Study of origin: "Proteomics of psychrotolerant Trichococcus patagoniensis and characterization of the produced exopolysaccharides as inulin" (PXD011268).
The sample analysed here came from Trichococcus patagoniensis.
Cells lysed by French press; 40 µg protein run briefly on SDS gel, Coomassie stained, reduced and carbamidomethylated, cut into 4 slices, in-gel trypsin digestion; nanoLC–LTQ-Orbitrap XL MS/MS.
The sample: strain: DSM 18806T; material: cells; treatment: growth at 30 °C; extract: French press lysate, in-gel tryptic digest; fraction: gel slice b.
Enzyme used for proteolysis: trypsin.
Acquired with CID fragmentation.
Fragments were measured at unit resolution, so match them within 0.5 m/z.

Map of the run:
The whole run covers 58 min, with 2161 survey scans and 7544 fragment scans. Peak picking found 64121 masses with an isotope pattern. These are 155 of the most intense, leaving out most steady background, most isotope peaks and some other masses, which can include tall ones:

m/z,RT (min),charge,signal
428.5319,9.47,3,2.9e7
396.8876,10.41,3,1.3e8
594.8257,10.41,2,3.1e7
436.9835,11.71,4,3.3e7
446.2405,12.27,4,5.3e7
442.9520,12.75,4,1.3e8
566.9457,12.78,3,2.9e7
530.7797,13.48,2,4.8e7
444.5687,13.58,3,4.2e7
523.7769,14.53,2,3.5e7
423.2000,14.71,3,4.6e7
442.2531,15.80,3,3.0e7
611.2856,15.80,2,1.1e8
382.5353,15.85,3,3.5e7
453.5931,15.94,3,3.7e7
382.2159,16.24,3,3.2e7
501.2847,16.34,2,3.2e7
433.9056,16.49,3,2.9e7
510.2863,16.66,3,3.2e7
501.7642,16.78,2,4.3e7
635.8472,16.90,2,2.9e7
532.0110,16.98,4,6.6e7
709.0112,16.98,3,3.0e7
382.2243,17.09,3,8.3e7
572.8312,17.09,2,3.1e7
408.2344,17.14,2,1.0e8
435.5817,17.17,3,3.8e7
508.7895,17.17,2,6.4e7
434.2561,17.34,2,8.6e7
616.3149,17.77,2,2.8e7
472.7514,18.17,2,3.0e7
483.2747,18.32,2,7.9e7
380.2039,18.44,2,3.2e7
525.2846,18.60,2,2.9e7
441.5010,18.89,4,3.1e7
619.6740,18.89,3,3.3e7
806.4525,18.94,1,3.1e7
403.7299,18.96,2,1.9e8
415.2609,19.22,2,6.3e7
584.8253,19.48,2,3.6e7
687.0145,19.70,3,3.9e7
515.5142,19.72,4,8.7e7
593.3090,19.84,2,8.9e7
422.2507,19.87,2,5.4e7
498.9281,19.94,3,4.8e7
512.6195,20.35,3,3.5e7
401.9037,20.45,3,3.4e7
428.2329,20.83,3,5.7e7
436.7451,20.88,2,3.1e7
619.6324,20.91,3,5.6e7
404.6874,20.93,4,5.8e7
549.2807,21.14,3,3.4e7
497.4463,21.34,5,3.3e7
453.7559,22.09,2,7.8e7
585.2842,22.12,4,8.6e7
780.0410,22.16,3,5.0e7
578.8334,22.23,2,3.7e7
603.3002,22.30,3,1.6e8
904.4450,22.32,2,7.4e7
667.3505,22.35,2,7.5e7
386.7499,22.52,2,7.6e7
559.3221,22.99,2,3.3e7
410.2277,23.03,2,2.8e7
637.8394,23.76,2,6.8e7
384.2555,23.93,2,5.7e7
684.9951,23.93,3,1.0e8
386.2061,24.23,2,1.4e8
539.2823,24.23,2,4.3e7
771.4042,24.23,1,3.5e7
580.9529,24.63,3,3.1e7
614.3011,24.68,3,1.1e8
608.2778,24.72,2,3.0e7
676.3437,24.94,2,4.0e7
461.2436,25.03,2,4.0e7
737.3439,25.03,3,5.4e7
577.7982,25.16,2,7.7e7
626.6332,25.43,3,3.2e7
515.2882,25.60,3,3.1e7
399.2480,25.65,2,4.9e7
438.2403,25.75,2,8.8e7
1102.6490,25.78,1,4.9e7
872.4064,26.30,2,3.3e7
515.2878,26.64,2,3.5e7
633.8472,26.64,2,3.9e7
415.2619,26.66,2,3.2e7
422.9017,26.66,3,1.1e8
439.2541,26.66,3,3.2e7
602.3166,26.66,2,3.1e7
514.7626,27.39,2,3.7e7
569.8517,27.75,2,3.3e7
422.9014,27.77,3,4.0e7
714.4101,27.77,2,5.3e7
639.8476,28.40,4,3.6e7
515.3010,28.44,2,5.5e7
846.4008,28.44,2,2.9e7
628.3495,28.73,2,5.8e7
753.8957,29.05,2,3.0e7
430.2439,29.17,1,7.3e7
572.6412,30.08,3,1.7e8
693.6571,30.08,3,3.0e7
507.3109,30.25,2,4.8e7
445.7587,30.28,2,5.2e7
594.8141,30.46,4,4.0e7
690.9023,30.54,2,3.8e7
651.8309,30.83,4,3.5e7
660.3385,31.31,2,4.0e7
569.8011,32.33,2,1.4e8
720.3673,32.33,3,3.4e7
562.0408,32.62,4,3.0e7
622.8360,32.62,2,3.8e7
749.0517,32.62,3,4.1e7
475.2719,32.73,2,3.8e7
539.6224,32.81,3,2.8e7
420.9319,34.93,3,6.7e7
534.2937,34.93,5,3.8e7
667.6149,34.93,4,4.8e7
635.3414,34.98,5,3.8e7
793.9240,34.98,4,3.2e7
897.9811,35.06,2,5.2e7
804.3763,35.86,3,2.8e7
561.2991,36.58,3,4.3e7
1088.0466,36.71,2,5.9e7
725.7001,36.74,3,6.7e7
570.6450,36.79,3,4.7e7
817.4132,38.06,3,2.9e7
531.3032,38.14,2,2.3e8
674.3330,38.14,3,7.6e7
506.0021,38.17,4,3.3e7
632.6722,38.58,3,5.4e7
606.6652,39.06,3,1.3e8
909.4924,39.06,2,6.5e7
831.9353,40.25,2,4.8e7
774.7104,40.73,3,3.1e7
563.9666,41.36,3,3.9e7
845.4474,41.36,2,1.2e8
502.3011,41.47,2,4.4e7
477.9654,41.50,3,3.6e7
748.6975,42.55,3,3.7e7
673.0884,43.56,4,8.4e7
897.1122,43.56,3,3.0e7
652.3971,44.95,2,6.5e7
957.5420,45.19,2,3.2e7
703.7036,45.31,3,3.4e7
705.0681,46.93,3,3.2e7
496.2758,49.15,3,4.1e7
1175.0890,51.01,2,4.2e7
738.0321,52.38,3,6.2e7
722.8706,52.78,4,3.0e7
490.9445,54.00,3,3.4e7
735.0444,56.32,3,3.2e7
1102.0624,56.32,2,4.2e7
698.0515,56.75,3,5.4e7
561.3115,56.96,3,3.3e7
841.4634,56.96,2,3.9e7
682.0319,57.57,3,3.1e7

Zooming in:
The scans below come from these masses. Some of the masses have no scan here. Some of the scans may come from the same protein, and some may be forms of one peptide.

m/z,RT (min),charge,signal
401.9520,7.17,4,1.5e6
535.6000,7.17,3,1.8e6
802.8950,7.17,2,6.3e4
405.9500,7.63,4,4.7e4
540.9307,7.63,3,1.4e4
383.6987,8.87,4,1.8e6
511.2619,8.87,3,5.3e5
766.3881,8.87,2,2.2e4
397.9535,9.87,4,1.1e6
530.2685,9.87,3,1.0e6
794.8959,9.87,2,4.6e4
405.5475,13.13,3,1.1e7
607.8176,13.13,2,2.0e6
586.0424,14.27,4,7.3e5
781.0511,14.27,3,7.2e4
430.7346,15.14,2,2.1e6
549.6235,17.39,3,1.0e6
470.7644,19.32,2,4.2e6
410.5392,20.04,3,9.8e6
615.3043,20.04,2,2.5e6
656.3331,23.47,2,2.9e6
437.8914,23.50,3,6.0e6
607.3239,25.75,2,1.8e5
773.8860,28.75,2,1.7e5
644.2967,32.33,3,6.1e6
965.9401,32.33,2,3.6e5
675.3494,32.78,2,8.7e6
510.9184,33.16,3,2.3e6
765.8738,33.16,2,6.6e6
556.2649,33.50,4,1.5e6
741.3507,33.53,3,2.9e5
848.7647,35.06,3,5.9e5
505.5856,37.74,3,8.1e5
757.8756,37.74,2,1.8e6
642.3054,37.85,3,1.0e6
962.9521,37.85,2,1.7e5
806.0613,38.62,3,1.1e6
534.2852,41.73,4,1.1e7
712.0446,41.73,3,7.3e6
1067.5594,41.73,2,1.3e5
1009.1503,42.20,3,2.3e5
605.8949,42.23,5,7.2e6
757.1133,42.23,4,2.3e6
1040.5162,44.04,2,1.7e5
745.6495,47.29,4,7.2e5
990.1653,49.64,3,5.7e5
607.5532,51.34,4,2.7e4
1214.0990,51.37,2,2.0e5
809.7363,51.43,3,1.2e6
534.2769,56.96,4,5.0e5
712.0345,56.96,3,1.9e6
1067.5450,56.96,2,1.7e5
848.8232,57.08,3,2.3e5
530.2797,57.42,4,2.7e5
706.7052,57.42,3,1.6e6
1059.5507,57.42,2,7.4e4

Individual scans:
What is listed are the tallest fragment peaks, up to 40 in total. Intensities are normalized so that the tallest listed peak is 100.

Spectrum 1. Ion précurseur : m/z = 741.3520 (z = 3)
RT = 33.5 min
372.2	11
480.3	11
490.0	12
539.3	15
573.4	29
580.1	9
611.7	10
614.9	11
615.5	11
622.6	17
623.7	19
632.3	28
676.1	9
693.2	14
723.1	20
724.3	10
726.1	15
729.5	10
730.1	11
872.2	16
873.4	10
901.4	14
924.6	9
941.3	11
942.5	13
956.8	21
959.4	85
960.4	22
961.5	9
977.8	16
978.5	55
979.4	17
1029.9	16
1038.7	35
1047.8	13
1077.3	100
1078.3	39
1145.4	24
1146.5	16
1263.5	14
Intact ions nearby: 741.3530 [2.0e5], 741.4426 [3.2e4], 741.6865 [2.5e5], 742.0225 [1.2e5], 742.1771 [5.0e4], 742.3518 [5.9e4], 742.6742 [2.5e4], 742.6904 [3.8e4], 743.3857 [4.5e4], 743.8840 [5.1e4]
Best hit: YTRPEMAEVWSEYNRYK (high, 99%)
Source protein: Adenylosuccinate lyase (C8U37_11340, A0A2T5IIG7)
Peaks accounted for: 1077.3 b9, 959.4 y7, 978.5 b8, 1078.3 b9 isotope, 1038.7 b16++, 573.4 y8++, 632.3 b10++, 1145.4 y8, 960.4 y7 isotope, 956.8 b15++, 723.1 y11++, 622.6 y9++, 1146.5 y8 isotope, 872.2 y6, 539.3 b9++, 1263.5 b10, 901.4 y14++, 480.3 y7++, 941.3 y7-H2O, 372.2 y5++, 580.1 y4, 676.1 b11++

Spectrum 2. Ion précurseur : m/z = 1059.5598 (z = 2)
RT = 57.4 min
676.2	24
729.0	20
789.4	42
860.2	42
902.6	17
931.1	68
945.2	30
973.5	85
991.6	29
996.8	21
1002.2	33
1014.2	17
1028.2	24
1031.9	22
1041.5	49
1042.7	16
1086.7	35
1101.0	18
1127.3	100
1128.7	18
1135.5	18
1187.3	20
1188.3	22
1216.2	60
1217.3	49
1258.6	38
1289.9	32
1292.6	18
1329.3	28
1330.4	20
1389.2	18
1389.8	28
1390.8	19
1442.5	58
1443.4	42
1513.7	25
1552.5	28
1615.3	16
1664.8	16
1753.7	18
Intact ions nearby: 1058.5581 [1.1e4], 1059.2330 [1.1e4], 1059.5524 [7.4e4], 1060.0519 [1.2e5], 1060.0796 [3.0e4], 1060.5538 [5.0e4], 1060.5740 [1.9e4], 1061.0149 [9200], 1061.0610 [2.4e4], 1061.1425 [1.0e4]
Best hit: DLHAEYMATIALIATSIER (fairly high, 90%)
Source protein: Adenylosuccinate lyase (C8U37_11340, A0A2T5IIG7)
Peaks accounted for: 973.5 y9, 931.1 b8, 1216.2 b11, 1442.5 b13, 1217.3 b11 isotope, 789.4 y7, 860.2 b7, 1443.4 b13 isotope, 1258.6 y12, 1086.7 y10, 1002.2 y18++, 1329.3 b12, 1552.5 y14, 1389.8 y13, 1513.7 b14, 676.2 y6, 1187.3 y11, 729.0 b6, 1330.4 b12 isotope, 1390.8 y13 isotope, 902.6 y8, 1014.2 b9-H2O, 1664.8 y15-NH3

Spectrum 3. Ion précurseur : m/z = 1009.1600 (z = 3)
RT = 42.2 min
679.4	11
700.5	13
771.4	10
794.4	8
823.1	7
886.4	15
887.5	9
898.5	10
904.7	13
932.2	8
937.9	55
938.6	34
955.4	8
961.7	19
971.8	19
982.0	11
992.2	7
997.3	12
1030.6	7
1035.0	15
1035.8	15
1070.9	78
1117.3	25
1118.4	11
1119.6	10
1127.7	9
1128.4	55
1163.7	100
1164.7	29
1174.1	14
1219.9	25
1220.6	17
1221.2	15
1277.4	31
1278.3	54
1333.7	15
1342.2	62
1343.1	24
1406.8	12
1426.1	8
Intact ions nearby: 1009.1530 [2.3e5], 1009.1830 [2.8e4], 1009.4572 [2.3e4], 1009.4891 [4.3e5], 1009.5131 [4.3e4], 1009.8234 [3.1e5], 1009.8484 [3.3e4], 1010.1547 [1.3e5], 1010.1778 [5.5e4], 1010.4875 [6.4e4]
Best hit: LTKEDIADAFNYNYHLSHVDEVFER (fairly high, 90%)
Source protein: Adenylosuccinate lyase (C8U37_11340, A0A2T5IIG7)
Peaks accounted for: 1163.7 y19++, 1070.9 y17++, 1342.2 y22++, 937.9 y23+++, 1128.4 y18++, 1277.4 y21++, 1117.3 y9, 1219.9 y20++, 961.7 y15++, 886.4 b8, 1035.0 y16++, 1174.1 b20++, 904.7 y14++, 700.5 b6, 679.4 y5, 1118.4 y9 isotope, 898.5 b15++, 771.4 b7, 887.5 b8 isotope, 1426.1 b24++, 955.4 b16++, 794.4 y6, 823.1 y13++, 1030.6 y8

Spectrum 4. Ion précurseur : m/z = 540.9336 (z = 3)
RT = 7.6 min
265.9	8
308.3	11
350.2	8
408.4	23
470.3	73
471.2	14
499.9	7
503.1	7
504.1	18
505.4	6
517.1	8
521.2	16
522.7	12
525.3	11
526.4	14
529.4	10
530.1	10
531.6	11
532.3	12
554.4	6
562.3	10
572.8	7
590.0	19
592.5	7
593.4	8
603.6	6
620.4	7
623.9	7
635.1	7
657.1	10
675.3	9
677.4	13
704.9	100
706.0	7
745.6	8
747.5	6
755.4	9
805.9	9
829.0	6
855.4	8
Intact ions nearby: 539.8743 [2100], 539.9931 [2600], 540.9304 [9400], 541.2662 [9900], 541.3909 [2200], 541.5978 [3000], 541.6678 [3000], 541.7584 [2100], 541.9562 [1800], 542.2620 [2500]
Best hit: IVHQHAEEM(+31.99)APAGAK (fairly high, 90%)
Source protein: Amidohydrolase (C8U37_10158, A0A2T5IQY2)
Peaks accounted for: 704.9 y13++, 470.3 y13+++, 408.4 b7++, 590.0 b10++, 504.1 y10++, 677.4 y7, 308.3 b5++, 350.2 b3, 554.4 b9++

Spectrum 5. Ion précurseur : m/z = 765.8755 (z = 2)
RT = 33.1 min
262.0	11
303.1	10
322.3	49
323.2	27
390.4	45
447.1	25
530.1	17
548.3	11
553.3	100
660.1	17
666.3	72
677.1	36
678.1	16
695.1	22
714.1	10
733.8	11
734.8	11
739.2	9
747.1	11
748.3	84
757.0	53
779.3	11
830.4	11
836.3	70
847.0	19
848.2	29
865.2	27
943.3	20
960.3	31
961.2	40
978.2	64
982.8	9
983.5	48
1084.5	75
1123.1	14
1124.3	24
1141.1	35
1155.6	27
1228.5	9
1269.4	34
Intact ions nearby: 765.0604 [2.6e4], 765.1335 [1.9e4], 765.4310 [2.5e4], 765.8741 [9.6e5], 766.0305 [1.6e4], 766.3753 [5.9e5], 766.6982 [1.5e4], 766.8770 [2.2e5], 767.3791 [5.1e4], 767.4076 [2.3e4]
Best hit: NM(+15.99)NATFGLIYSQR (high, 99%)
Source protein: Adenylosuccinate lyase (C8U37_11340, A0A2T5IIG7)
Peaks accounted for: 553.3 y4, 1084.5 y9, 666.3 y5, 836.3 y7, 978.2 b9, 757.0 parent-H2O++, 983.5 y8, 390.4 y6++ or y3, 1269.4 y11, 960.3 b9-H2O, 848.2 b8-NH3, 865.2 b8, 1155.6 y10, 447.1 b4, 1124.3 b10-NH3, 695.1 b6, 530.1 b5-H2O, 548.3 b5, 779.3 y6, 262.0 b2, 303.1 y2, 1228.5 b11

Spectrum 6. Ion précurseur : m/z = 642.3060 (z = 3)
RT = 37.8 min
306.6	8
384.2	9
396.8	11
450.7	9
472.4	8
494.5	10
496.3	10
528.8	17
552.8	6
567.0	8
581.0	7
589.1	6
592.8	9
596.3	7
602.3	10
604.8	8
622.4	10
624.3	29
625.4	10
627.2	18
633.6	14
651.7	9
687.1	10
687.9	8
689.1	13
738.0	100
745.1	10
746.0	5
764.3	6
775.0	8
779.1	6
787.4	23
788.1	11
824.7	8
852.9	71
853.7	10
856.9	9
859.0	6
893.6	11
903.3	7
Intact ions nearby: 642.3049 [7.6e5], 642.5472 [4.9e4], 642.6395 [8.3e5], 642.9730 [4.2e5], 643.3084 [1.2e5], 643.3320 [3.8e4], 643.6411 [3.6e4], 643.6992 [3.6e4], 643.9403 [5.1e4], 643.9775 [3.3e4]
Best hit: GYMVTAYENVGLWHER (fairly high, 90%)
Source protein: Adenylosuccinate lyase (C8U37_11340, A0A2T5IIG7)
Peaks accounted for: 738.0 y12++, 852.9 y14++, 787.4 y13++, 627.2 y4, 651.7 y10++

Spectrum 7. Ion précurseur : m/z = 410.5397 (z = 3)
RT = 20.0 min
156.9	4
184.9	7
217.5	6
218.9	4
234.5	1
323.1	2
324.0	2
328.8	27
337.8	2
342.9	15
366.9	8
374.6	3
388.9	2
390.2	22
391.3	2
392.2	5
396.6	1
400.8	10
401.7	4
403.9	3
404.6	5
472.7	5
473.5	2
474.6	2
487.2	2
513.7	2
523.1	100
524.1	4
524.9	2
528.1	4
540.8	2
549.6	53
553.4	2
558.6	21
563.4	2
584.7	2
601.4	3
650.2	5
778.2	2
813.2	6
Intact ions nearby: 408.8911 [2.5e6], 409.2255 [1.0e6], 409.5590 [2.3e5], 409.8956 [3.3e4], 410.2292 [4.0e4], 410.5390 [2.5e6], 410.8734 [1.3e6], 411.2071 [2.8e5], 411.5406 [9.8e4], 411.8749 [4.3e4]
Best hit: LATMYSEMKR (high, 99%)
Source protein: Adenylosuccinate lyase (C8U37_11340, A0A2T5IIG7)
Peaks accounted for: 523.1 y8++, 549.6 y9-H2O++, 558.6 y9++, 366.9 y9-H2O+++, 184.9 b2, 813.2 y6, 404.6 parent-H2O+++, 472.7 y7++, 650.2 y5, 528.1 b9++, 778.2 b7-H2O

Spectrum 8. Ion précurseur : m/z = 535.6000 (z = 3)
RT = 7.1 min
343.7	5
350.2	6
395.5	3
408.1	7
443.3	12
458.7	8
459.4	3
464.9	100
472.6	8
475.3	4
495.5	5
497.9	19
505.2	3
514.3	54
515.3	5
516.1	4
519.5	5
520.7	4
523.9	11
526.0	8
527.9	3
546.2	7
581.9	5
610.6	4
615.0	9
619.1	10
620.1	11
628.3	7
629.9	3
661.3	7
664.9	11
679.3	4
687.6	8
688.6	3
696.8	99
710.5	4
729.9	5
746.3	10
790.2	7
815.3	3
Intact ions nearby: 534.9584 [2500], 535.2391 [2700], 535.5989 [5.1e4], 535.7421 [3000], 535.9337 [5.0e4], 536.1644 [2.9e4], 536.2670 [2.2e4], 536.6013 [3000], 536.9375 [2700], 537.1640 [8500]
Compared with scan 4, this peptide measures about 16.00 Da lighter. Shared peaks include scan 4's b3. Moved by the same mass, divided by the ion's charge: scan 4's b9++ to 546.2, b10++ to 581.9, y7 to 661.3, y13++ to 696.8, y13+++ to 464.9.
Best hit: IVHQHAEEM(+15.99)APAGAK (high, 99%)
Source protein: Amidohydrolase (C8U37_10158, A0A2T5IQY2)
Peaks accounted for: 464.9 y13+++, 696.8 y13++, 514.3 y6, 497.9 y14+++, 443.3 y5, 746.3 y14++, 661.3 y7, 628.3 y12++, 546.2 b9++, 350.2 b3, 729.9 b14++, 515.3 y6 isotope, 581.9 b10++, 815.3 b7

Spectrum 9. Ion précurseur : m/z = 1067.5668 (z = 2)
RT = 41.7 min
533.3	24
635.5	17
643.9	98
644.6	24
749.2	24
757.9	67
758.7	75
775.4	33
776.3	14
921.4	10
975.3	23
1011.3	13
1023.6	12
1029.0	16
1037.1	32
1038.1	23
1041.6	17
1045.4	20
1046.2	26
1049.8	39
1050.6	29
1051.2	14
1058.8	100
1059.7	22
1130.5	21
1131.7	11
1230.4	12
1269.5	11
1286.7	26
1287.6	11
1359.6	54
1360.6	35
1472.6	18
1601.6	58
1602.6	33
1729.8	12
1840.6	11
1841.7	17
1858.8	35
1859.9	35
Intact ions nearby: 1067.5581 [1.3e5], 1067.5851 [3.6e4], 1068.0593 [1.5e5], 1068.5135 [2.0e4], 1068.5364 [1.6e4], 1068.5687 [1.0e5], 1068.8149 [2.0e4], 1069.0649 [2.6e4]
Best hit: ANATFDIDRILEIEKETR (high, 99%)
Source protein: Adenylosuccinate lyase (C8U37_11340, A0A2T5IIG7)
Peaks accounted for: 1058.8 parent-H2O++, 643.9 y10++, 757.9 y12++, 1601.6 b14, 1359.6 b12, 1360.6 b12 isotope, 1858.8 b16, 1859.9 b16 isotope, 1602.6 b14 isotope, 775.4 y6, 1286.7 y10, 533.3 y4, 975.3 y16++, 1130.5 y9, 1472.6 b13, 1841.7 b16-NH3, 776.3 y6 isotope, 1230.4 b11, 1729.8 b15, 1269.5 y10-NH3, 1131.7 y9 isotope, 1287.6 y10 isotope

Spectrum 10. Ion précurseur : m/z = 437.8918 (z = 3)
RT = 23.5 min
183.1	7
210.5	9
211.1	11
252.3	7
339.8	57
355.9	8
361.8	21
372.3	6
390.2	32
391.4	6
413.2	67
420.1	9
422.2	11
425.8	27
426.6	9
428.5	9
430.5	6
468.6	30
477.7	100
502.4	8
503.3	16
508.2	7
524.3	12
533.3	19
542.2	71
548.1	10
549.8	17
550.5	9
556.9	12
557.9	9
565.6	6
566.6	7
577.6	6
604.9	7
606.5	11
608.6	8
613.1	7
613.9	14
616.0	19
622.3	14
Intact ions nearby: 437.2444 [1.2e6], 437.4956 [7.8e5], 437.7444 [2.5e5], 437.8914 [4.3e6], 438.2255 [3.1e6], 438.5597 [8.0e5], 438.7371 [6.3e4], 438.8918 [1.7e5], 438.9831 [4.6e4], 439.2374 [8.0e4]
Best hit: EVEEFFAKGQK (fairly high, 90%)
Source protein: Adenylosuccinate lyase (C8U37_11340, A0A2T5IIG7)
Peaks accounted for: 477.7 y8++, 542.2 y9++, 413.2 y7++, 339.8 y6++, 211.1 b2-H2O

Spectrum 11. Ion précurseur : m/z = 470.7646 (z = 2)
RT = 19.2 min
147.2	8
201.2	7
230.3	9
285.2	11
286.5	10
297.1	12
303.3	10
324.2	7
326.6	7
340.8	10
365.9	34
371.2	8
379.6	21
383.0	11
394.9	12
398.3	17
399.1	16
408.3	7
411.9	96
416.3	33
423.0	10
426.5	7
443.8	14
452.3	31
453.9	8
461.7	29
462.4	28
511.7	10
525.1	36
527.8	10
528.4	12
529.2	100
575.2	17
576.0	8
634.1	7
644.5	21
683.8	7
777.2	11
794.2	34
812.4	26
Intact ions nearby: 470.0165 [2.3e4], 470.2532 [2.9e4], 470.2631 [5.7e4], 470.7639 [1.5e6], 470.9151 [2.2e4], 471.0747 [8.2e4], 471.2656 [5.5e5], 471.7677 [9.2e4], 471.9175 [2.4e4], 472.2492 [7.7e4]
Best hit: (-17.03)-QANDILRK (high, 99%)
Source protein: Adenylosuccinate lyase (C8U37_11340, A0A2T5IIG7)
Peaks accounted for: 529.2 y4, 411.9 b4, 525.1 b5, 794.2 b7, 416.3 y3, 461.7 parent-H2O++, 812.4 y7-NH3, 644.5 y5, 379.6 y6++, 398.3 y3-H2O, 297.1 b3, 394.9 b4-NH3, 777.2 b7-NH3, 285.2 y2-H2O, 303.3 y2, 147.2 y1

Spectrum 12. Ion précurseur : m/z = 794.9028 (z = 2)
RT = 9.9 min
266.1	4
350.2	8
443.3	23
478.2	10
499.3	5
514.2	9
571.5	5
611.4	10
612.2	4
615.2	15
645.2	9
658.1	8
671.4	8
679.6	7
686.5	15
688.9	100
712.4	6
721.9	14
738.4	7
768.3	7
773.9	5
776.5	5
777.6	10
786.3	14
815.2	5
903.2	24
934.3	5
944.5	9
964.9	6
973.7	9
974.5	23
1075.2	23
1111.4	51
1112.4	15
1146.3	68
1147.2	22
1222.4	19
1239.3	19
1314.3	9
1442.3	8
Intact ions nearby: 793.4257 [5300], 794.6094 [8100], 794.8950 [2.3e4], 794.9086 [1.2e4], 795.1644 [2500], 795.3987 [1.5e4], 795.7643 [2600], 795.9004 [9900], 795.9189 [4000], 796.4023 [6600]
Relative to scan 8, the neutral mass is about 15.99 Da lighter. Shared peaks include scan 8's b3, b7 and y6. Moved by the same mass, divided by the ion's charge: that scan's b14++ to 721.9, y7 to 645.2, y13++ to 688.9, y14++ to 738.4.
Best hit: IVHQHAEEMAPAGAK (high, 99%)
Source protein: Amidohydrolase (C8U37_10158, A0A2T5IQY2)
Peaks accounted for: 688.9 y13++, 1146.3 b10, 1111.4 y11, 903.2 y9, 1075.2 b9, 974.5 y10, 443.3 y5 or y9-H2O++, 1147.2 b10 isotope, 1222.4 y12-NH3, 1239.3 y12, 686.5 b13++ or b6, 1112.4 y11 isotope, 615.2 b5, 721.9 b14++, 611.4 y12-H2O++, 478.2 b4, 944.5 b8, 1314.3 b12, 645.2 y7, 514.2 y6, 1442.3 b14, 350.2 b3, 658.1 a6 or b12++, 738.4 y14++, 679.6 y13-H2O++, 815.2 b7

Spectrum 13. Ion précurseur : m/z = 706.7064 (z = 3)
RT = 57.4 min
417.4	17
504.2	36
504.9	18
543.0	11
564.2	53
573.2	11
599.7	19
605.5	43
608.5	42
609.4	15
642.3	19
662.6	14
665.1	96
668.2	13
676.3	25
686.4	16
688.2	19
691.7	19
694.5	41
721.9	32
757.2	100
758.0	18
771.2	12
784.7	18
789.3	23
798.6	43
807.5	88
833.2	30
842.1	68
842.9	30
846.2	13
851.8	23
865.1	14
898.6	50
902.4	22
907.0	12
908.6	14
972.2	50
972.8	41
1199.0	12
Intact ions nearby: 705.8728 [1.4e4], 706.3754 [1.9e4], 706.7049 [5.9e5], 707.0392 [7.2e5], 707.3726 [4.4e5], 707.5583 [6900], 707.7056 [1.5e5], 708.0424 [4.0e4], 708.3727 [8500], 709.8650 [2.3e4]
Same neutral mass as scan 2, at another charge and at about the same time. Recurring here: that scan's y6, y7 and y8.
Best hit: DLHAEYMATIALIATSIER (fairly high, 90%)
Source protein: Adenylosuccinate lyase (C8U37_11340, A0A2T5IIG7)
Peaks accounted for: 757.2 b14++, 665.1 b12++, 564.2 b10-H2O++, 605.5 y5, 608.5 b11++, 972.8 b18++, 504.2 y4, 721.9 b13++, 676.3 y6, 789.3 y7, 851.8 b16++, 902.4 y8, 686.4 y13-H2O++, 573.2 b10++

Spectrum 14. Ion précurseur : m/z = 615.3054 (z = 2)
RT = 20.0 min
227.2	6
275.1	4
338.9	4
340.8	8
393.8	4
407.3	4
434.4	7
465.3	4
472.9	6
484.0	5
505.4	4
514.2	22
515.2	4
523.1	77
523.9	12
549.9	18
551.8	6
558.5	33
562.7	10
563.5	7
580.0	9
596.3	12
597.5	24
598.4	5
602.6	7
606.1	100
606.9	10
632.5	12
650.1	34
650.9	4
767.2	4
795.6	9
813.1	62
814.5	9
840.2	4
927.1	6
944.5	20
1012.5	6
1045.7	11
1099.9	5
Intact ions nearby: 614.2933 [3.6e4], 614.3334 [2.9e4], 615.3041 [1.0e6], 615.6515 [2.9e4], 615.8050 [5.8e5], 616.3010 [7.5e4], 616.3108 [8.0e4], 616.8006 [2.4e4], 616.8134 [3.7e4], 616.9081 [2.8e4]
Same neutral mass as scan 7, in a different charge state and at about the same time. Shared peaks include that scan's y5, y6, y7++, y8++ and y9++.
Best hit: LATMYSEMKR (high, 99%)
Source protein: Adenylosuccinate lyase (C8U37_11340, A0A2T5IIG7)
Peaks accounted for: 606.1 parent-H2O++, 523.1 y8++, 813.1 y6, 650.1 y5, 558.5 y9++, 514.2 y8-H2O++, 944.5 y7, 549.9 y9-H2O++, 580.0 b5, 434.4 y3, 472.9 y7++, 650.9 y5 isotope, 407.3 y6++

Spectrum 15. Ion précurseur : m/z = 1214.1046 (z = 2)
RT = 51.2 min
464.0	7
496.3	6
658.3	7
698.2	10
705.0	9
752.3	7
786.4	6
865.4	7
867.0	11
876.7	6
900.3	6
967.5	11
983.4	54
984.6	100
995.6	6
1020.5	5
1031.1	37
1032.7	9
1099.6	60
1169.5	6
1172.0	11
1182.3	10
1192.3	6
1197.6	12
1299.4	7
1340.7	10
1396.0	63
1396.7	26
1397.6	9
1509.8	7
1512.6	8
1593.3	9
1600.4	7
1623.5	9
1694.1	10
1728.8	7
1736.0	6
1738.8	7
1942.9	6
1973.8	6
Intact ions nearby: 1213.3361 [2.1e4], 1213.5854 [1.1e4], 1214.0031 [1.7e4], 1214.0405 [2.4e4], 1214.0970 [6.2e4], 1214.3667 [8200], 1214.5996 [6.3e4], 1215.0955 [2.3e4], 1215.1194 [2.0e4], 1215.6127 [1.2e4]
Best hit: ISGAVGTFANIPPFVEEYVC(+57.02)EK (fairly high, 90%)
Source protein: Adenylosuccinate lyase (C8U37_11340, A0A2T5IIG7)
Peaks accounted for: 1031.1 b11, 1396.7 y11, 1197.6 a13, 698.2 y5, 1397.6 y11 isotope, 1623.5 y13, 1509.8 y12, 1299.4 y10, 1973.8 b19-H2O, 900.3 b10-H2O, 1942.9 y16, 786.4 b9-H2O

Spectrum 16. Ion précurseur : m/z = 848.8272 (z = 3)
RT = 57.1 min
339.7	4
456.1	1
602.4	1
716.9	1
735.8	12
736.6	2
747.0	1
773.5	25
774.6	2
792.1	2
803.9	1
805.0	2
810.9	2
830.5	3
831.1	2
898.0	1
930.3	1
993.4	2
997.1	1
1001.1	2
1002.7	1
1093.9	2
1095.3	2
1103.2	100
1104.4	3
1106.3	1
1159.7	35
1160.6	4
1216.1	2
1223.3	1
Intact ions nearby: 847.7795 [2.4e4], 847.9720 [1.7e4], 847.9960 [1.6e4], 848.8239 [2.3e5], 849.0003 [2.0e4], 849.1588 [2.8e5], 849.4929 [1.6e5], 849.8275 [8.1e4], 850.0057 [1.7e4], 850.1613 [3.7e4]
Best hit: IILPDATTLLNYQLNRFANIIK (fairly high, 90%)
Source protein: Adenylosuccinate lyase (C8U37_11340, A0A2T5IIG7)
Peaks accounted for: 1103.2 y19++, 1159.7 y20++, 773.5 y20+++, 735.8 y19+++, 1216.1 y21++

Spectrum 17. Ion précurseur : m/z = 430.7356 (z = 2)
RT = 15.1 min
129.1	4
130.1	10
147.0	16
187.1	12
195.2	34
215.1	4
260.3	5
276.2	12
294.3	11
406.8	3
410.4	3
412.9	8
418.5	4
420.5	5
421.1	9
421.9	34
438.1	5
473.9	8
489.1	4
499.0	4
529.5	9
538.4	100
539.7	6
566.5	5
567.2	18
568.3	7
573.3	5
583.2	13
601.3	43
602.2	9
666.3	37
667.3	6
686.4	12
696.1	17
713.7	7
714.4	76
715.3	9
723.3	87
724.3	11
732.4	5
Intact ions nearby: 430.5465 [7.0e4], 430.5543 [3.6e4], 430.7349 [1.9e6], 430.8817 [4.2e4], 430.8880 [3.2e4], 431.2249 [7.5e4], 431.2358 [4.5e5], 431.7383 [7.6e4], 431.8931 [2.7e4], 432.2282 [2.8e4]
Best hit: HGVGSYLK (high, 99%)
Source protein: Amidohydrolase (C8U37_10158, A0A2T5IQY2)
Peaks accounted for: 723.3 y7, 714.4 b7, 601.3 b6, 666.3 y6, 421.9 parent-H2O++, 195.2 b2, 567.2 y5, 147.0 y1, 583.2 b6-H2O, 686.4 a7, 276.2 b3-H2O, 294.3 b3, 724.3 y7 isotope, 130.1 y1-NH3, 715.3 b7 isotope, 602.2 b6 isotope, 568.3 y5 isotope, 667.3 y6 isotope, 438.1 b5, 260.3 y2, 573.3 a6, 129.1 y1-H2O

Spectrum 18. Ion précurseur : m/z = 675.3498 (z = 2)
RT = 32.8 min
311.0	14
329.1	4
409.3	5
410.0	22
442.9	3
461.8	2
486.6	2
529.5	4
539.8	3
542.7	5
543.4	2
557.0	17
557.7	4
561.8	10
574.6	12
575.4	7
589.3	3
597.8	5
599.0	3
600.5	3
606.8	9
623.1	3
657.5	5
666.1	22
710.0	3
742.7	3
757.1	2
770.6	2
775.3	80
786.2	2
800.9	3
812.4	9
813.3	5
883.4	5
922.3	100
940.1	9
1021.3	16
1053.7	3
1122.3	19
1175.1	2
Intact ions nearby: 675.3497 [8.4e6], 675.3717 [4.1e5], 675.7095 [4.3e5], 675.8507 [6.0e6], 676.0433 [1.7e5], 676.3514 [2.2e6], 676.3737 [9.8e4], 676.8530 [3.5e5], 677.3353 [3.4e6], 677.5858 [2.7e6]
Best hit: NLTVFPENM(+15.99)LR (high, 99%)
Source protein: Adenylosuccinate lyase (C8U37_11340, A0A2T5IIG7)
Peaks accounted for: 922.3 y7, 775.3 y6, 410.0 b4-H2O, 666.1 parent-H2O++, 1122.3 y9, 557.0 b5-H2O, 1021.3 y8, 311.0 b3-H2O, 561.8 y9++, 329.1 b3, 757.1 y6-H2O, 461.8 y7++

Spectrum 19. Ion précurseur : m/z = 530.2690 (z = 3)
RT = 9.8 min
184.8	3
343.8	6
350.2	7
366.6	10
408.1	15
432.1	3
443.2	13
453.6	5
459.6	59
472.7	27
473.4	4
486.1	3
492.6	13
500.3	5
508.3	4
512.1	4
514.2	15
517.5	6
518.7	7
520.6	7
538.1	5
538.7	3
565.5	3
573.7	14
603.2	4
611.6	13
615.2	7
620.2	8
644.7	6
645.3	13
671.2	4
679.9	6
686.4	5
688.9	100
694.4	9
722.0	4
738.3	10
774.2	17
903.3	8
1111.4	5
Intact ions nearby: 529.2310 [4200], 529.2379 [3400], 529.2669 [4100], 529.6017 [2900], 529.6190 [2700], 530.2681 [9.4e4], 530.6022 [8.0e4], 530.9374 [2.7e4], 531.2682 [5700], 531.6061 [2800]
The same neutral mass as scan 12, in a different charge state and at about the same time. The peaks in common include scan 12's b5, b14++, y6, y7, y9, y11, y13++ and y14++.
Best hit: IVHQHAEEMAPAGAK (high, 99%)
Source protein: Amidohydrolase (C8U37_10158, A0A2T5IQY2)
Peaks accounted for: 688.9 y13++, 459.6 y13+++, 472.7 b8++, 774.2 y8, 514.2 y6, 408.1 b7++, 573.7 b10++, 443.2 y5, 492.6 y14+++, 645.3 y7, 611.6 y12-H2O++ or y12-NH3++, 738.3 y14++, 620.2 y12++, 903.3 y9, 615.2 b5, 350.2 b3, 679.9 y13-H2O++, 343.8 b6++, 686.4 b6, 1111.4 y11, 722.0 b14++, 538.7 b9++

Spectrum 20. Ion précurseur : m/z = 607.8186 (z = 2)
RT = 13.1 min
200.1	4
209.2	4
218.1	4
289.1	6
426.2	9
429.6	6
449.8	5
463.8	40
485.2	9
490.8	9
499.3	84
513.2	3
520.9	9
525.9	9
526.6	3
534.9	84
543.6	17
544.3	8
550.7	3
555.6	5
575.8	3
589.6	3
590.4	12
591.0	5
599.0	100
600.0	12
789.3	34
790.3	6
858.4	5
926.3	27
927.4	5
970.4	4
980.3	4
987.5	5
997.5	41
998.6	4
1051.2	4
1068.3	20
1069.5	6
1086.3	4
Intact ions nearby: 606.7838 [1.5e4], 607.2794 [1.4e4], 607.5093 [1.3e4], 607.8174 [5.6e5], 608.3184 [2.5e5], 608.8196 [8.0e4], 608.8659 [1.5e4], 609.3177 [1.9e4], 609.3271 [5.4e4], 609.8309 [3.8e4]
Best hit: NIERFEHAAK (high, 99%)
Source protein: Adenylosuccinate lyase (C8U37_11340, A0A2T5IIG7)
Peaks accounted for: 599.0 parent-H2O++, 534.9 b9++, 499.3 b8++, 997.5 b8, 463.8 b7++, 789.3 b6, 926.3 b7, 1068.3 b9, 485.2 a4, 525.9 b9-H2O++, 426.2 y4, 429.6 y7++, 790.3 b6 isotope, 289.1 y3, 987.5 y8, 927.4 b7 isotope, 858.4 y7, 998.6 b8 isotope, 980.3 b8-NH3, 218.1 y2, 970.4 y8-NH3, 513.2 b4, 550.7 y9++

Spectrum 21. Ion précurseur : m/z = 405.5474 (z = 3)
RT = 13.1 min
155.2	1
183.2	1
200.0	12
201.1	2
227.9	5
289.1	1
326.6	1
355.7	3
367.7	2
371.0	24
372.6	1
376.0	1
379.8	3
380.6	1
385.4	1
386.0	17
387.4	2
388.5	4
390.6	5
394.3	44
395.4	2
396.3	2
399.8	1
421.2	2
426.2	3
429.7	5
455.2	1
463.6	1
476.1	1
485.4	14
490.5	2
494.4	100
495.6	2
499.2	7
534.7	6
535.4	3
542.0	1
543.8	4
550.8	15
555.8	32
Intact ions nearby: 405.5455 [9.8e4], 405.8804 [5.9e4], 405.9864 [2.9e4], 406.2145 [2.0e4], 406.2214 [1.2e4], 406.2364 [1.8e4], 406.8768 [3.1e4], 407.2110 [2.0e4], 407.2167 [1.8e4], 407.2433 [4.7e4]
Same neutral mass as scan 20, at another charge and at about the same time. Shared peaks include that scan's b8++, b9++, y4, y7++ and y9++.
Best hit: NIERFEHAAK (high, 99%)
Source protein: Adenylosuccinate lyase (C8U37_11340, A0A2T5IIG7)
Peaks accounted for: 494.4 y8++, 550.8 y9++, 485.4 y8-H2O++ or a4, 200.0 a2 or y2-H2O, 499.2 b8++, 534.7 b9++, 429.7 y7++, 426.2 y4

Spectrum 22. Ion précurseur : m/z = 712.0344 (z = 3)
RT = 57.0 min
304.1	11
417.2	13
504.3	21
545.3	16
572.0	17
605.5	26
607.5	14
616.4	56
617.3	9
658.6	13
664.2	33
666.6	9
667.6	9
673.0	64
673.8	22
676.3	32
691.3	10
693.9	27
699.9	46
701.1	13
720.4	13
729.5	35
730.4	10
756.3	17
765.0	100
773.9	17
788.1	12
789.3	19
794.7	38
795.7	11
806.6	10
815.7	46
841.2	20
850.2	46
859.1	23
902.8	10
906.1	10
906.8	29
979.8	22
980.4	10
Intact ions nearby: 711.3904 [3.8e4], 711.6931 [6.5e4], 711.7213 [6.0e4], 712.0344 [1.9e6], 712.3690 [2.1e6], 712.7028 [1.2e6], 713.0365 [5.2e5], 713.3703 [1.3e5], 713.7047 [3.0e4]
Relative to scan 2, this peptide measures about 15.98 Da heavier. The peaks in common include that scan's y6, y7 and y8.
Best hit: DLHAEYM(+15.99)ATIALIATSIER (high, 99%)
Source protein: Adenylosuccinate lyase (C8U37_11340, A0A2T5IIG7)
Peaks accounted for: 729.5 b6, 676.3 y6, 605.5 y5, 504.3 y4, 789.3 y7, 417.2 y3, 304.1 y2, 730.4 b6 isotope, 980.4 b18++, 902.8 y8

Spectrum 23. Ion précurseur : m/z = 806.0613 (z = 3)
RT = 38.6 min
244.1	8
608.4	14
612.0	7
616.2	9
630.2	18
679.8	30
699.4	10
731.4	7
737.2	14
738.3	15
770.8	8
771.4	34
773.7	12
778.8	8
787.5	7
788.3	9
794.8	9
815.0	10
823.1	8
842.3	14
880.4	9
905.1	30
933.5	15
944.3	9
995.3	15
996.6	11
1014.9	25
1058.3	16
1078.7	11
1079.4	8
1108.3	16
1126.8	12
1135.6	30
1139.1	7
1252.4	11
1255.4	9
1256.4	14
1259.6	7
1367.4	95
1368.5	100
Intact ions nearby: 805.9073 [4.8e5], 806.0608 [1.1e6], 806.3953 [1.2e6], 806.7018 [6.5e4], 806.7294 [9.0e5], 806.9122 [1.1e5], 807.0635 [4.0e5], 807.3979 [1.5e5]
Best hit: WVHYGLTSTDVVDTAYGYQLK (fairly high, 90%)
Source protein: Adenylosuccinate lyase (C8U37_11340, A0A2T5IIG7)
Peaks accounted for: 771.4 y6, 905.1 b16++, 679.8 b12++, 1135.6 b20++, 1014.9 b18++, 630.2 b11++, 1058.3 y9, 933.5 b17++, 842.3 y7, 737.2 b13++ or y13++, 1256.4 y11, 608.4 y5, 1078.7 b19++, 788.3 b14++, 944.3 b8, 778.8 b14-H2O++, 1259.6 b11

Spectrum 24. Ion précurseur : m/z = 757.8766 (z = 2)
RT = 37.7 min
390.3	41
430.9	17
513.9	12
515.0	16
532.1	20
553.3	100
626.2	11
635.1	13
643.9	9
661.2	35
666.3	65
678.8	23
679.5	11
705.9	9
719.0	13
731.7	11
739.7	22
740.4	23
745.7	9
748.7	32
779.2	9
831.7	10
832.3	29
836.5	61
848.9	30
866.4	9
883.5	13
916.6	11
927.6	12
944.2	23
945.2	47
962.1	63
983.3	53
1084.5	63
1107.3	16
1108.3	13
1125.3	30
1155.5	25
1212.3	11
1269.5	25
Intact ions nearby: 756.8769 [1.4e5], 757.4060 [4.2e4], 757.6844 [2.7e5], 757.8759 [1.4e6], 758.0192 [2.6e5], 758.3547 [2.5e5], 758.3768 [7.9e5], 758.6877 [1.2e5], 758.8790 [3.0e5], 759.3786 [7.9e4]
Against scan 5, this peptide measures about 16.00 Da lighter. The peaks in common include that scan's y4, y5, y6, y7, y8, y9, y10 and y11. Shifted by that mass: scan 5's b4 to 430.9, b5 to 532.1, b11 to 1212.3.
Best hit: NMNATFGLIYSQR (high, 99%)
Source protein: Adenylosuccinate lyase (C8U37_11340, A0A2T5IIG7)
Peaks accounted for: 553.3 y4, 666.3 y5, 1084.5 y9, 836.5 y7, 983.3 y8, 390.3 y3 or y6++, 661.2 b6-H2O, 748.7 parent-H2O++, 1125.3 b10, 832.3 b8-NH3, 1269.5 y11, 1155.5 y10, 944.2 b9-H2O, 532.1 b5, 430.9 b4, 1107.3 b10-H2O, 515.0 b5-NH3, 719.0 b7-NH3, 1108.3 b10-H2O isotope, 513.9 b5-H2O, 1212.3 b11, 779.2 y6

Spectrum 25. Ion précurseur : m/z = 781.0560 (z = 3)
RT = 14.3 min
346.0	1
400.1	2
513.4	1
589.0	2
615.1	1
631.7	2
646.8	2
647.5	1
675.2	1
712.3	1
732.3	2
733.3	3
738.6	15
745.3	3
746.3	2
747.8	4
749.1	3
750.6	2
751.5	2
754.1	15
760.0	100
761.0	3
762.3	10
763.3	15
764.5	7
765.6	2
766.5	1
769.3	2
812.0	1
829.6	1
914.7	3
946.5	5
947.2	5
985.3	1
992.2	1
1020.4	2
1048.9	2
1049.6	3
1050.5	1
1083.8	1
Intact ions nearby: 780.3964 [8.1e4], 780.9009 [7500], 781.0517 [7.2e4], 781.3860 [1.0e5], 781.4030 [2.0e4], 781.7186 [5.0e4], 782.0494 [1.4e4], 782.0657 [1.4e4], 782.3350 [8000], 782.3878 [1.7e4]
Best hit: GSSAM(+15.99)PHKRNPIGSENM(+15.99)VGLAR (fairly high, 90%)
Source protein: Adenylosuccinate lyase (C8U37_11340, A0A2T5IIG7)
Peaks accounted for: 762.3 y21+++, 946.5 y17++, 733.3 y20+++, 1049.6 y10, 1050.5 y10 isotope

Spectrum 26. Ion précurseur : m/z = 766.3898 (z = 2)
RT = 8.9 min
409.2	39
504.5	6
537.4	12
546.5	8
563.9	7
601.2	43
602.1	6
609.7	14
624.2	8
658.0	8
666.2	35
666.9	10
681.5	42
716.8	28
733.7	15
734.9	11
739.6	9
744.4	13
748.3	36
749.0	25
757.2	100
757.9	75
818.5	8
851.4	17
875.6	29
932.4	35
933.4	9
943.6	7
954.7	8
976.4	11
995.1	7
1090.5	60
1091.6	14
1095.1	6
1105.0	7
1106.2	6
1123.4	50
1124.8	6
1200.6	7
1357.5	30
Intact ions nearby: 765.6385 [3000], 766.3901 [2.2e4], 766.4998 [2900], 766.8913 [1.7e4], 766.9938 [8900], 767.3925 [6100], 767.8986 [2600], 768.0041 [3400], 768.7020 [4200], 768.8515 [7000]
Best hit: VTIQGTGGHGSQPHR (high, 99%)
Source protein: Amidohydrolase (C8U37_10158, A0A2T5IQY2)
Peaks accounted for: 757.2 parent-H2O++, 1090.5 y11, 1123.4 b12, 681.5 y6, 409.2 y3, 666.2 y13++, 932.4 y9, 1357.5 b14, 875.6 y8, 716.8 y14++, 851.4 b9, 609.7 y12++, 1091.6 y11 isotope, 537.4 y4, 933.4 y9 isotope, 818.5 y7, 624.2 y5, 1200.6 y12-H2O

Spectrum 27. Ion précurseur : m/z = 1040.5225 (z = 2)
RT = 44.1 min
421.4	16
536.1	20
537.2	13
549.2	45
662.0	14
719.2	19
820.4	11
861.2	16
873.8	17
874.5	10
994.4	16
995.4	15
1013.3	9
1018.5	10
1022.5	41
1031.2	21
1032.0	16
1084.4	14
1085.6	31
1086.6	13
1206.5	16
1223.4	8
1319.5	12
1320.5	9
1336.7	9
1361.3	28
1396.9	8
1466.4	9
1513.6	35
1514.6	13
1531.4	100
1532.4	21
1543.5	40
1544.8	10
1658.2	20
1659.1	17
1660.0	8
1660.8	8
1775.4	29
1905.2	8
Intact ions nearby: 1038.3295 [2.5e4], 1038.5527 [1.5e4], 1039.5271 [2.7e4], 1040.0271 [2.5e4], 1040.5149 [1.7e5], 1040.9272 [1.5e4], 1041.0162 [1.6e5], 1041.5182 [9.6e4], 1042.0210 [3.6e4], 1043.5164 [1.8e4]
Best hit: ADFDALQIEEQTGLPFASK (fairly high, 90%)
Source protein: Amidohydrolase (C8U37_10158, A0A2T5IQY2)
Peaks accounted for: 1531.4 b14, 549.2 y5, 1543.5 y14-NH3, 1513.6 b14-H2O, 1775.4 b16, 1361.3 b12, 1532.4 b14 isotope, 1031.2 parent-H2O++, 719.2 y7, 873.8 y16++, 1206.5 y11, 662.0 y6, 1514.6 b14-H2O isotope, 1319.5 y12, 820.4 y8, 1320.5 y12 isotope

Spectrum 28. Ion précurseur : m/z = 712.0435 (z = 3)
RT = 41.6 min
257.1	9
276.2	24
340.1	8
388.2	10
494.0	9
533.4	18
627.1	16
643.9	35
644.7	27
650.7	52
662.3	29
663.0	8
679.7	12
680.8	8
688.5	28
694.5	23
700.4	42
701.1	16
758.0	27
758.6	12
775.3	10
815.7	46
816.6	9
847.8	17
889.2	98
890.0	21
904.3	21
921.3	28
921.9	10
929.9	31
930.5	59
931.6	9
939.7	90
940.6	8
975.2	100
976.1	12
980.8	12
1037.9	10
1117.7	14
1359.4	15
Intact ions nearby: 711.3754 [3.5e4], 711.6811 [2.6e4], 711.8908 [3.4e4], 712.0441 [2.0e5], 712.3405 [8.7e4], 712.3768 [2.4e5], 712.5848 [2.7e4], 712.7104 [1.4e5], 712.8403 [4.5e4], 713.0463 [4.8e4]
The same neutral mass as scan 9, at another charge and at about the same time. Recurring here: that scan's y4, y6, y10++, y12++ and y16++.
Best hit: ANATFDIDRILEIEKETR (high, 99%)
Source protein: Adenylosuccinate lyase (C8U37_11340, A0A2T5IIG7)
Peaks accounted for: 975.2 y16++, 889.2 y14++, 939.7 y15++, 650.7 y16+++, 815.7 y13++, 643.9 y10++, 929.9 b16++, 662.3 y5, 688.5 y17+++, 758.0 y12++, 276.2 y2, 904.3 y7, 533.4 y4, 1117.7 b10, 980.8 b17++, 775.3 y6, 388.2 y6++ or y3-NH3, 494.0 b9-H2O++, 257.1 b3, 340.1 b4-H2O

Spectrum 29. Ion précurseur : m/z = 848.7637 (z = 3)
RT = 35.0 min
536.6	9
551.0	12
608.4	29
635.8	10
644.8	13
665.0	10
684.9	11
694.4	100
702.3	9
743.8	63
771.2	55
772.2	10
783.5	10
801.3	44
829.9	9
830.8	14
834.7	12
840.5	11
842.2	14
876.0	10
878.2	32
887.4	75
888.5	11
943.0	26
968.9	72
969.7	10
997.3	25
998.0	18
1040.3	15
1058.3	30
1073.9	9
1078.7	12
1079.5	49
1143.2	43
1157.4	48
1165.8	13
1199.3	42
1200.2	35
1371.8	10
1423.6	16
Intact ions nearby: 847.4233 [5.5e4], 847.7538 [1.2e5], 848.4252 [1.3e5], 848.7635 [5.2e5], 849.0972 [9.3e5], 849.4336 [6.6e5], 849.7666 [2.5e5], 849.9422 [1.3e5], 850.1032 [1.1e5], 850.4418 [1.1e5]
Against scan 23, this peptide measures about 128.11 Da heavier. Recurring here: scan 23's y7 and y9. Shifted by that mass, divided by the ion's charge: scan 23's b11++ to 694.4 (b12++ here), b12++ to 743.8 (b13++ here), b16++ to 968.9 (b17++ here), b18++ to 1078.7 (b19++ here), b19++ to 1143.2 (b20++ here).
Best hit: KWVHYGLTSTDVVDTAYGYQLK (high, 99%)
Source protein: Adenylosuccinate lyase (C8U37_11340, A0A2T5IIG7)
Peaks accounted for: 694.4 b12++, 887.4 y16++ or b16++, 968.9 b17++, 743.8 b13++, 771.2 y6 or b6, 1157.4 y10, 801.3 b14++, 1143.2 b20++, 1199.3 b21++, 1058.3 y9, 997.3 y18++ or b18++, 1040.3 y9-H2O, 830.8 y15++, 842.2 y7, 644.8 b11++, 1078.7 b19++, 551.0 y4 or b4, 635.8 b11-H2O++, 536.6 b9++

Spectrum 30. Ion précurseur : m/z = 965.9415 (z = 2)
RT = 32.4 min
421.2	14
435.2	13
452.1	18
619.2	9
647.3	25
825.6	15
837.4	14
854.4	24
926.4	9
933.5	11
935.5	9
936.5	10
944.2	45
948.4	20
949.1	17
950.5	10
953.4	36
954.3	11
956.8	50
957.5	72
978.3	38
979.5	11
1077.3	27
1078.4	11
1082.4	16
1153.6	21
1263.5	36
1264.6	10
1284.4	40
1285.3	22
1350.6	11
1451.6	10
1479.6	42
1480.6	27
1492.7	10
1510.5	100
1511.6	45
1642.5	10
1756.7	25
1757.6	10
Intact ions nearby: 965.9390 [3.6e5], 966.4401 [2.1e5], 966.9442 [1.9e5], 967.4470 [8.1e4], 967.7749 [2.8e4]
Relative to scan 1, this peptide measures about 291.17 Da lighter. The peaks in common include scan 1's b8, b9 and b10. Shifted by that mass: that scan's y8 to 854.4 (y6 here).
Best hit: YTRPEMAEVWSEYNR (high, 99%)
Source protein: Adenylosuccinate lyase (C8U37_11340, A0A2T5IIG7)
Peaks accounted for: 1510.5 y12, 956.8 parent-H2O++, 1511.6 y12 isotope, 1479.6 b12, 1284.4 y10, 978.3 b8, 1263.5 b10, 953.4 y7, 1480.6 b12 isotope, 1077.3 b9, 1756.7 b14, 647.3 b5, 854.4 y6, 1285.3 y10 isotope, 1153.6 y9, 452.1 y3, 1082.4 y8, 837.4 y6-NH3, 421.2 b3, 435.2 y3-NH3, 954.3 y7 isotope, 1350.6 b11, 1078.4 b9 isotope, 1451.6 a12, 950.5 a8, 1492.7 y12-H2O, 1757.6 b14 isotope, 1264.6 b10 isotope, 1642.5 b13, 936.5 y7-NH3, 935.5 y7-H2O, 619.2 a5

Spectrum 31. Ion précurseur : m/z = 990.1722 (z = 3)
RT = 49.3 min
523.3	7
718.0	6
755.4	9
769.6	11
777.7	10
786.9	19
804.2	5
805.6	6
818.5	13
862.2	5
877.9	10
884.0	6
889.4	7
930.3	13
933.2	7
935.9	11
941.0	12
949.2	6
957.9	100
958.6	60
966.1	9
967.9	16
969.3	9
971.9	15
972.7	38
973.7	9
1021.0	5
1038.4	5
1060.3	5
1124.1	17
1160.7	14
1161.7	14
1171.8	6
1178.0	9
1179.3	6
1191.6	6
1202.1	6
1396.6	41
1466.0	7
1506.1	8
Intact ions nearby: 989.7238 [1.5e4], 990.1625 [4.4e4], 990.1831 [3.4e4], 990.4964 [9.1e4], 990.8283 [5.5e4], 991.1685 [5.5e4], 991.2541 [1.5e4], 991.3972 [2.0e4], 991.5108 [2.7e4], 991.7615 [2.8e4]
Best hit: GVEAGKISGAVGTFANIPPFVEEYVC(+57.02)EK (low, 60%)
Source protein: Adenylosuccinate lyase (C8U37_11340, A0A2T5IIG7), if the peptide is right
Peaks accounted for: 957.9 b20++, 1396.6 y11, 786.9 b17++, 971.9 y16++, 969.3 b11, 755.4 y12++, 884.0 b19++, 1038.4 y8-NH3

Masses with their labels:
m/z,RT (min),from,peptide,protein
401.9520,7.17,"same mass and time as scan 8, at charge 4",IVHQHAEEM(+15.99)APAGAK,Amidohydrolase (A0A2T5IQY2)
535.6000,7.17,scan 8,IVHQHAEEM(+15.99)APAGAK,Amidohydrolase (A0A2T5IQY2)
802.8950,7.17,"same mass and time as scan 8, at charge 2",IVHQHAEEM(+15.99)APAGAK,Amidohydrolase (A0A2T5IQY2)
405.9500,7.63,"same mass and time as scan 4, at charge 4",IVHQHAEEM(+31.99)APAGAK,Amidohydrolase (A0A2T5IQY2)
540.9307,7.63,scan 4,IVHQHAEEM(+31.99)APAGAK,Amidohydrolase (A0A2T5IQY2)
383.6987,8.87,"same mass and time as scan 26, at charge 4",VTIQGTGGHGSQPHR,Amidohydrolase (A0A2T5IQY2)
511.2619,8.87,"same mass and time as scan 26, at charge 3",VTIQGTGGHGSQPHR,Amidohydrolase (A0A2T5IQY2)
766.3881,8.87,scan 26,VTIQGTGGHGSQPHR,Amidohydrolase (A0A2T5IQY2)
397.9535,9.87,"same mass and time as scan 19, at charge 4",IVHQHAEEMAPAGAK,Amidohydrolase (A0A2T5IQY2)
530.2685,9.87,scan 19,IVHQHAEEMAPAGAK,Amidohydrolase (A0A2T5IQY2)
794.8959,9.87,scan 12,IVHQHAEEMAPAGAK,Amidohydrolase (A0A2T5IQY2)
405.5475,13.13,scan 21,NIERFEHAAK,Adenylosuccinate lyase (A0A2T5IIG7)
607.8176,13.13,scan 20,NIERFEHAAK,Adenylosuccinate lyase (A0A2T5IIG7)
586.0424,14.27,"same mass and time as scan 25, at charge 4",GSSAM(+15.99)PHKRNPIGSENM(+15.99)VGLAR,Adenylosuccinate lyase (A0A2T5IIG7)
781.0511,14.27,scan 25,GSSAM(+15.99)PHKRNPIGSENM(+15.99)VGLAR,Adenylosuccinate lyase (A0A2T5IIG7)
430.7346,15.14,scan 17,HGVGSYLK,Amidohydrolase (A0A2T5IQY2)
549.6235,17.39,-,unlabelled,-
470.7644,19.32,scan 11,(-17.03)-QANDILRK,Adenylosuccinate lyase (A0A2T5IIG7)
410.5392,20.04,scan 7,LATMYSEMKR,Adenylosuccinate lyase (A0A2T5IIG7)
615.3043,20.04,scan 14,LATMYSEMKR,Adenylosuccinate lyase (A0A2T5IIG7)
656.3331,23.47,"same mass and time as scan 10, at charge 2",EVEEFFAKGQK,Adenylosuccinate lyase (A0A2T5IIG7)
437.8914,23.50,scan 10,EVEEFFAKGQK,Adenylosuccinate lyase (A0A2T5IIG7)
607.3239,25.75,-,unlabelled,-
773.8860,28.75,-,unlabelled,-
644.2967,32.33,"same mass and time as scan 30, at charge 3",YTRPEMAEVWSEYNR,Adenylosuccinate lyase (A0A2T5IIG7)
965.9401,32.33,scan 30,YTRPEMAEVWSEYNR,Adenylosuccinate lyase (A0A2T5IIG7)
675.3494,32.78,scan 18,NLTVFPENM(+15.99)LR,Adenylosuccinate lyase (A0A2T5IIG7)
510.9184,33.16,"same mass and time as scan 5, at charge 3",NM(+15.99)NATFGLIYSQR,Adenylosuccinate lyase (A0A2T5IIG7)
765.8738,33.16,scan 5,NM(+15.99)NATFGLIYSQR,Adenylosuccinate lyase (A0A2T5IIG7)
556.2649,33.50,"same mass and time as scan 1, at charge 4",YTRPEMAEVWSEYNRYK,Adenylosuccinate lyase (A0A2T5IIG7)
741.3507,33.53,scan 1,YTRPEMAEVWSEYNRYK,Adenylosuccinate lyase (A0A2T5IIG7)
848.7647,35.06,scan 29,KWVHYGLTSTDVVDTAYGYQLK,Adenylosuccinate lyase (A0A2T5IIG7)
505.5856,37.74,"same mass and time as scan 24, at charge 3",NMNATFGLIYSQR,Adenylosuccinate lyase (A0A2T5IIG7)
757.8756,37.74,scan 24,NMNATFGLIYSQR,Adenylosuccinate lyase (A0A2T5IIG7)
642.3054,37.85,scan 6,GYMVTAYENVGLWHER,Adenylosuccinate lyase (A0A2T5IIG7)
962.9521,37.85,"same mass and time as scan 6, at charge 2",GYMVTAYENVGLWHER,Adenylosuccinate lyase (A0A2T5IIG7)
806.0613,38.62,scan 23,WVHYGLTSTDVVDTAYGYQLK,Adenylosuccinate lyase (A0A2T5IIG7)
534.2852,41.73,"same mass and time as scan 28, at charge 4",ANATFDIDRILEIEKETR,Adenylosuccinate lyase (A0A2T5IIG7)
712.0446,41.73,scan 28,ANATFDIDRILEIEKETR,Adenylosuccinate lyase (A0A2T5IIG7)
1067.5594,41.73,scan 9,ANATFDIDRILEIEKETR,Adenylosuccinate lyase (A0A2T5IIG7)
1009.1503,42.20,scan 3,LTKEDIADAFNYNYHLSHVDEVFER,Adenylosuccinate lyase (A0A2T5IIG7)
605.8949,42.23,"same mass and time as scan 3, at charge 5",LTKEDIADAFNYNYHLSHVDEVFER,Adenylosuccinate lyase (A0A2T5IIG7)
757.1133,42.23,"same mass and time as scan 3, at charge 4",LTKEDIADAFNYNYHLSHVDEVFER,Adenylosuccinate lyase (A0A2T5IIG7)
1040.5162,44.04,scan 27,ADFDALQIEEQTGLPFASK,Amidohydrolase (A0A2T5IQY2)
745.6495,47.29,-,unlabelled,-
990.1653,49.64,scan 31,GVEAGKISGAVGTFANIPPFVEEYVC(+57.02)EK (uncertain),"Adenylosuccinate lyase (A0A2T5IIG7), if the peptide is right"
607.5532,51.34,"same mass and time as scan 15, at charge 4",ISGAVGTFANIPPFVEEYVC(+57.02)EK,Adenylosuccinate lyase (A0A2T5IIG7)
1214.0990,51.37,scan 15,ISGAVGTFANIPPFVEEYVC(+57.02)EK,Adenylosuccinate lyase (A0A2T5IIG7)
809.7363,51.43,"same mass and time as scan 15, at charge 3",ISGAVGTFANIPPFVEEYVC(+57.02)EK,Adenylosuccinate lyase (A0A2T5IIG7)
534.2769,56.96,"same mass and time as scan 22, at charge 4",DLHAEYM(+15.99)ATIALIATSIER,Adenylosuccinate lyase (A0A2T5IIG7)
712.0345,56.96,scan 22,DLHAEYM(+15.99)ATIALIATSIER,Adenylosuccinate lyase (A0A2T5IIG7)
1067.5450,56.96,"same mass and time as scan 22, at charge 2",DLHAEYM(+15.99)ATIALIATSIER,Adenylosuccinate lyase (A0A2T5IIG7)
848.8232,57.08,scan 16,IILPDATTLLNYQLNRFANIIK,Adenylosuccinate lyase (A0A2T5IIG7)
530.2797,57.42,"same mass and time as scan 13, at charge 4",DLHAEYMATIALIATSIER,Adenylosuccinate lyase (A0A2T5IIG7)
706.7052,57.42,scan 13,DLHAEYMATIALIATSIER,Adenylosuccinate lyase (A0A2T5IIG7)
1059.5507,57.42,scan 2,DLHAEYMATIALIATSIER,Adenylosuccinate lyase (A0A2T5IIG7)

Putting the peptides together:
- Scans 1, 2, 3, 5, 6, 7, 9, 10, 11, 13, 14, 15, 16, 18, 20, 21, 22, 23, 24, 25, 28, 29 and 30: 17 peptides of Adenylosuccinate lyase (C8U37_11340, A0A2T5IIG7). These scans cover residues 5-21, 50-67, 86-115, 154-173, 180-201, 217-235, 250-282, 286-301, 311-356 and 403-427 of its 432 residues. Scan 31 may belong here too.
- Scans 4, 8, 12, 17, 19, 26 and 27: 4 peptides of Amidohydrolase (C8U37_10158, A0A2T5IQY2). These scans cover residues 100-118, 155-169, 213-227 and 340-347 of its 417 residues.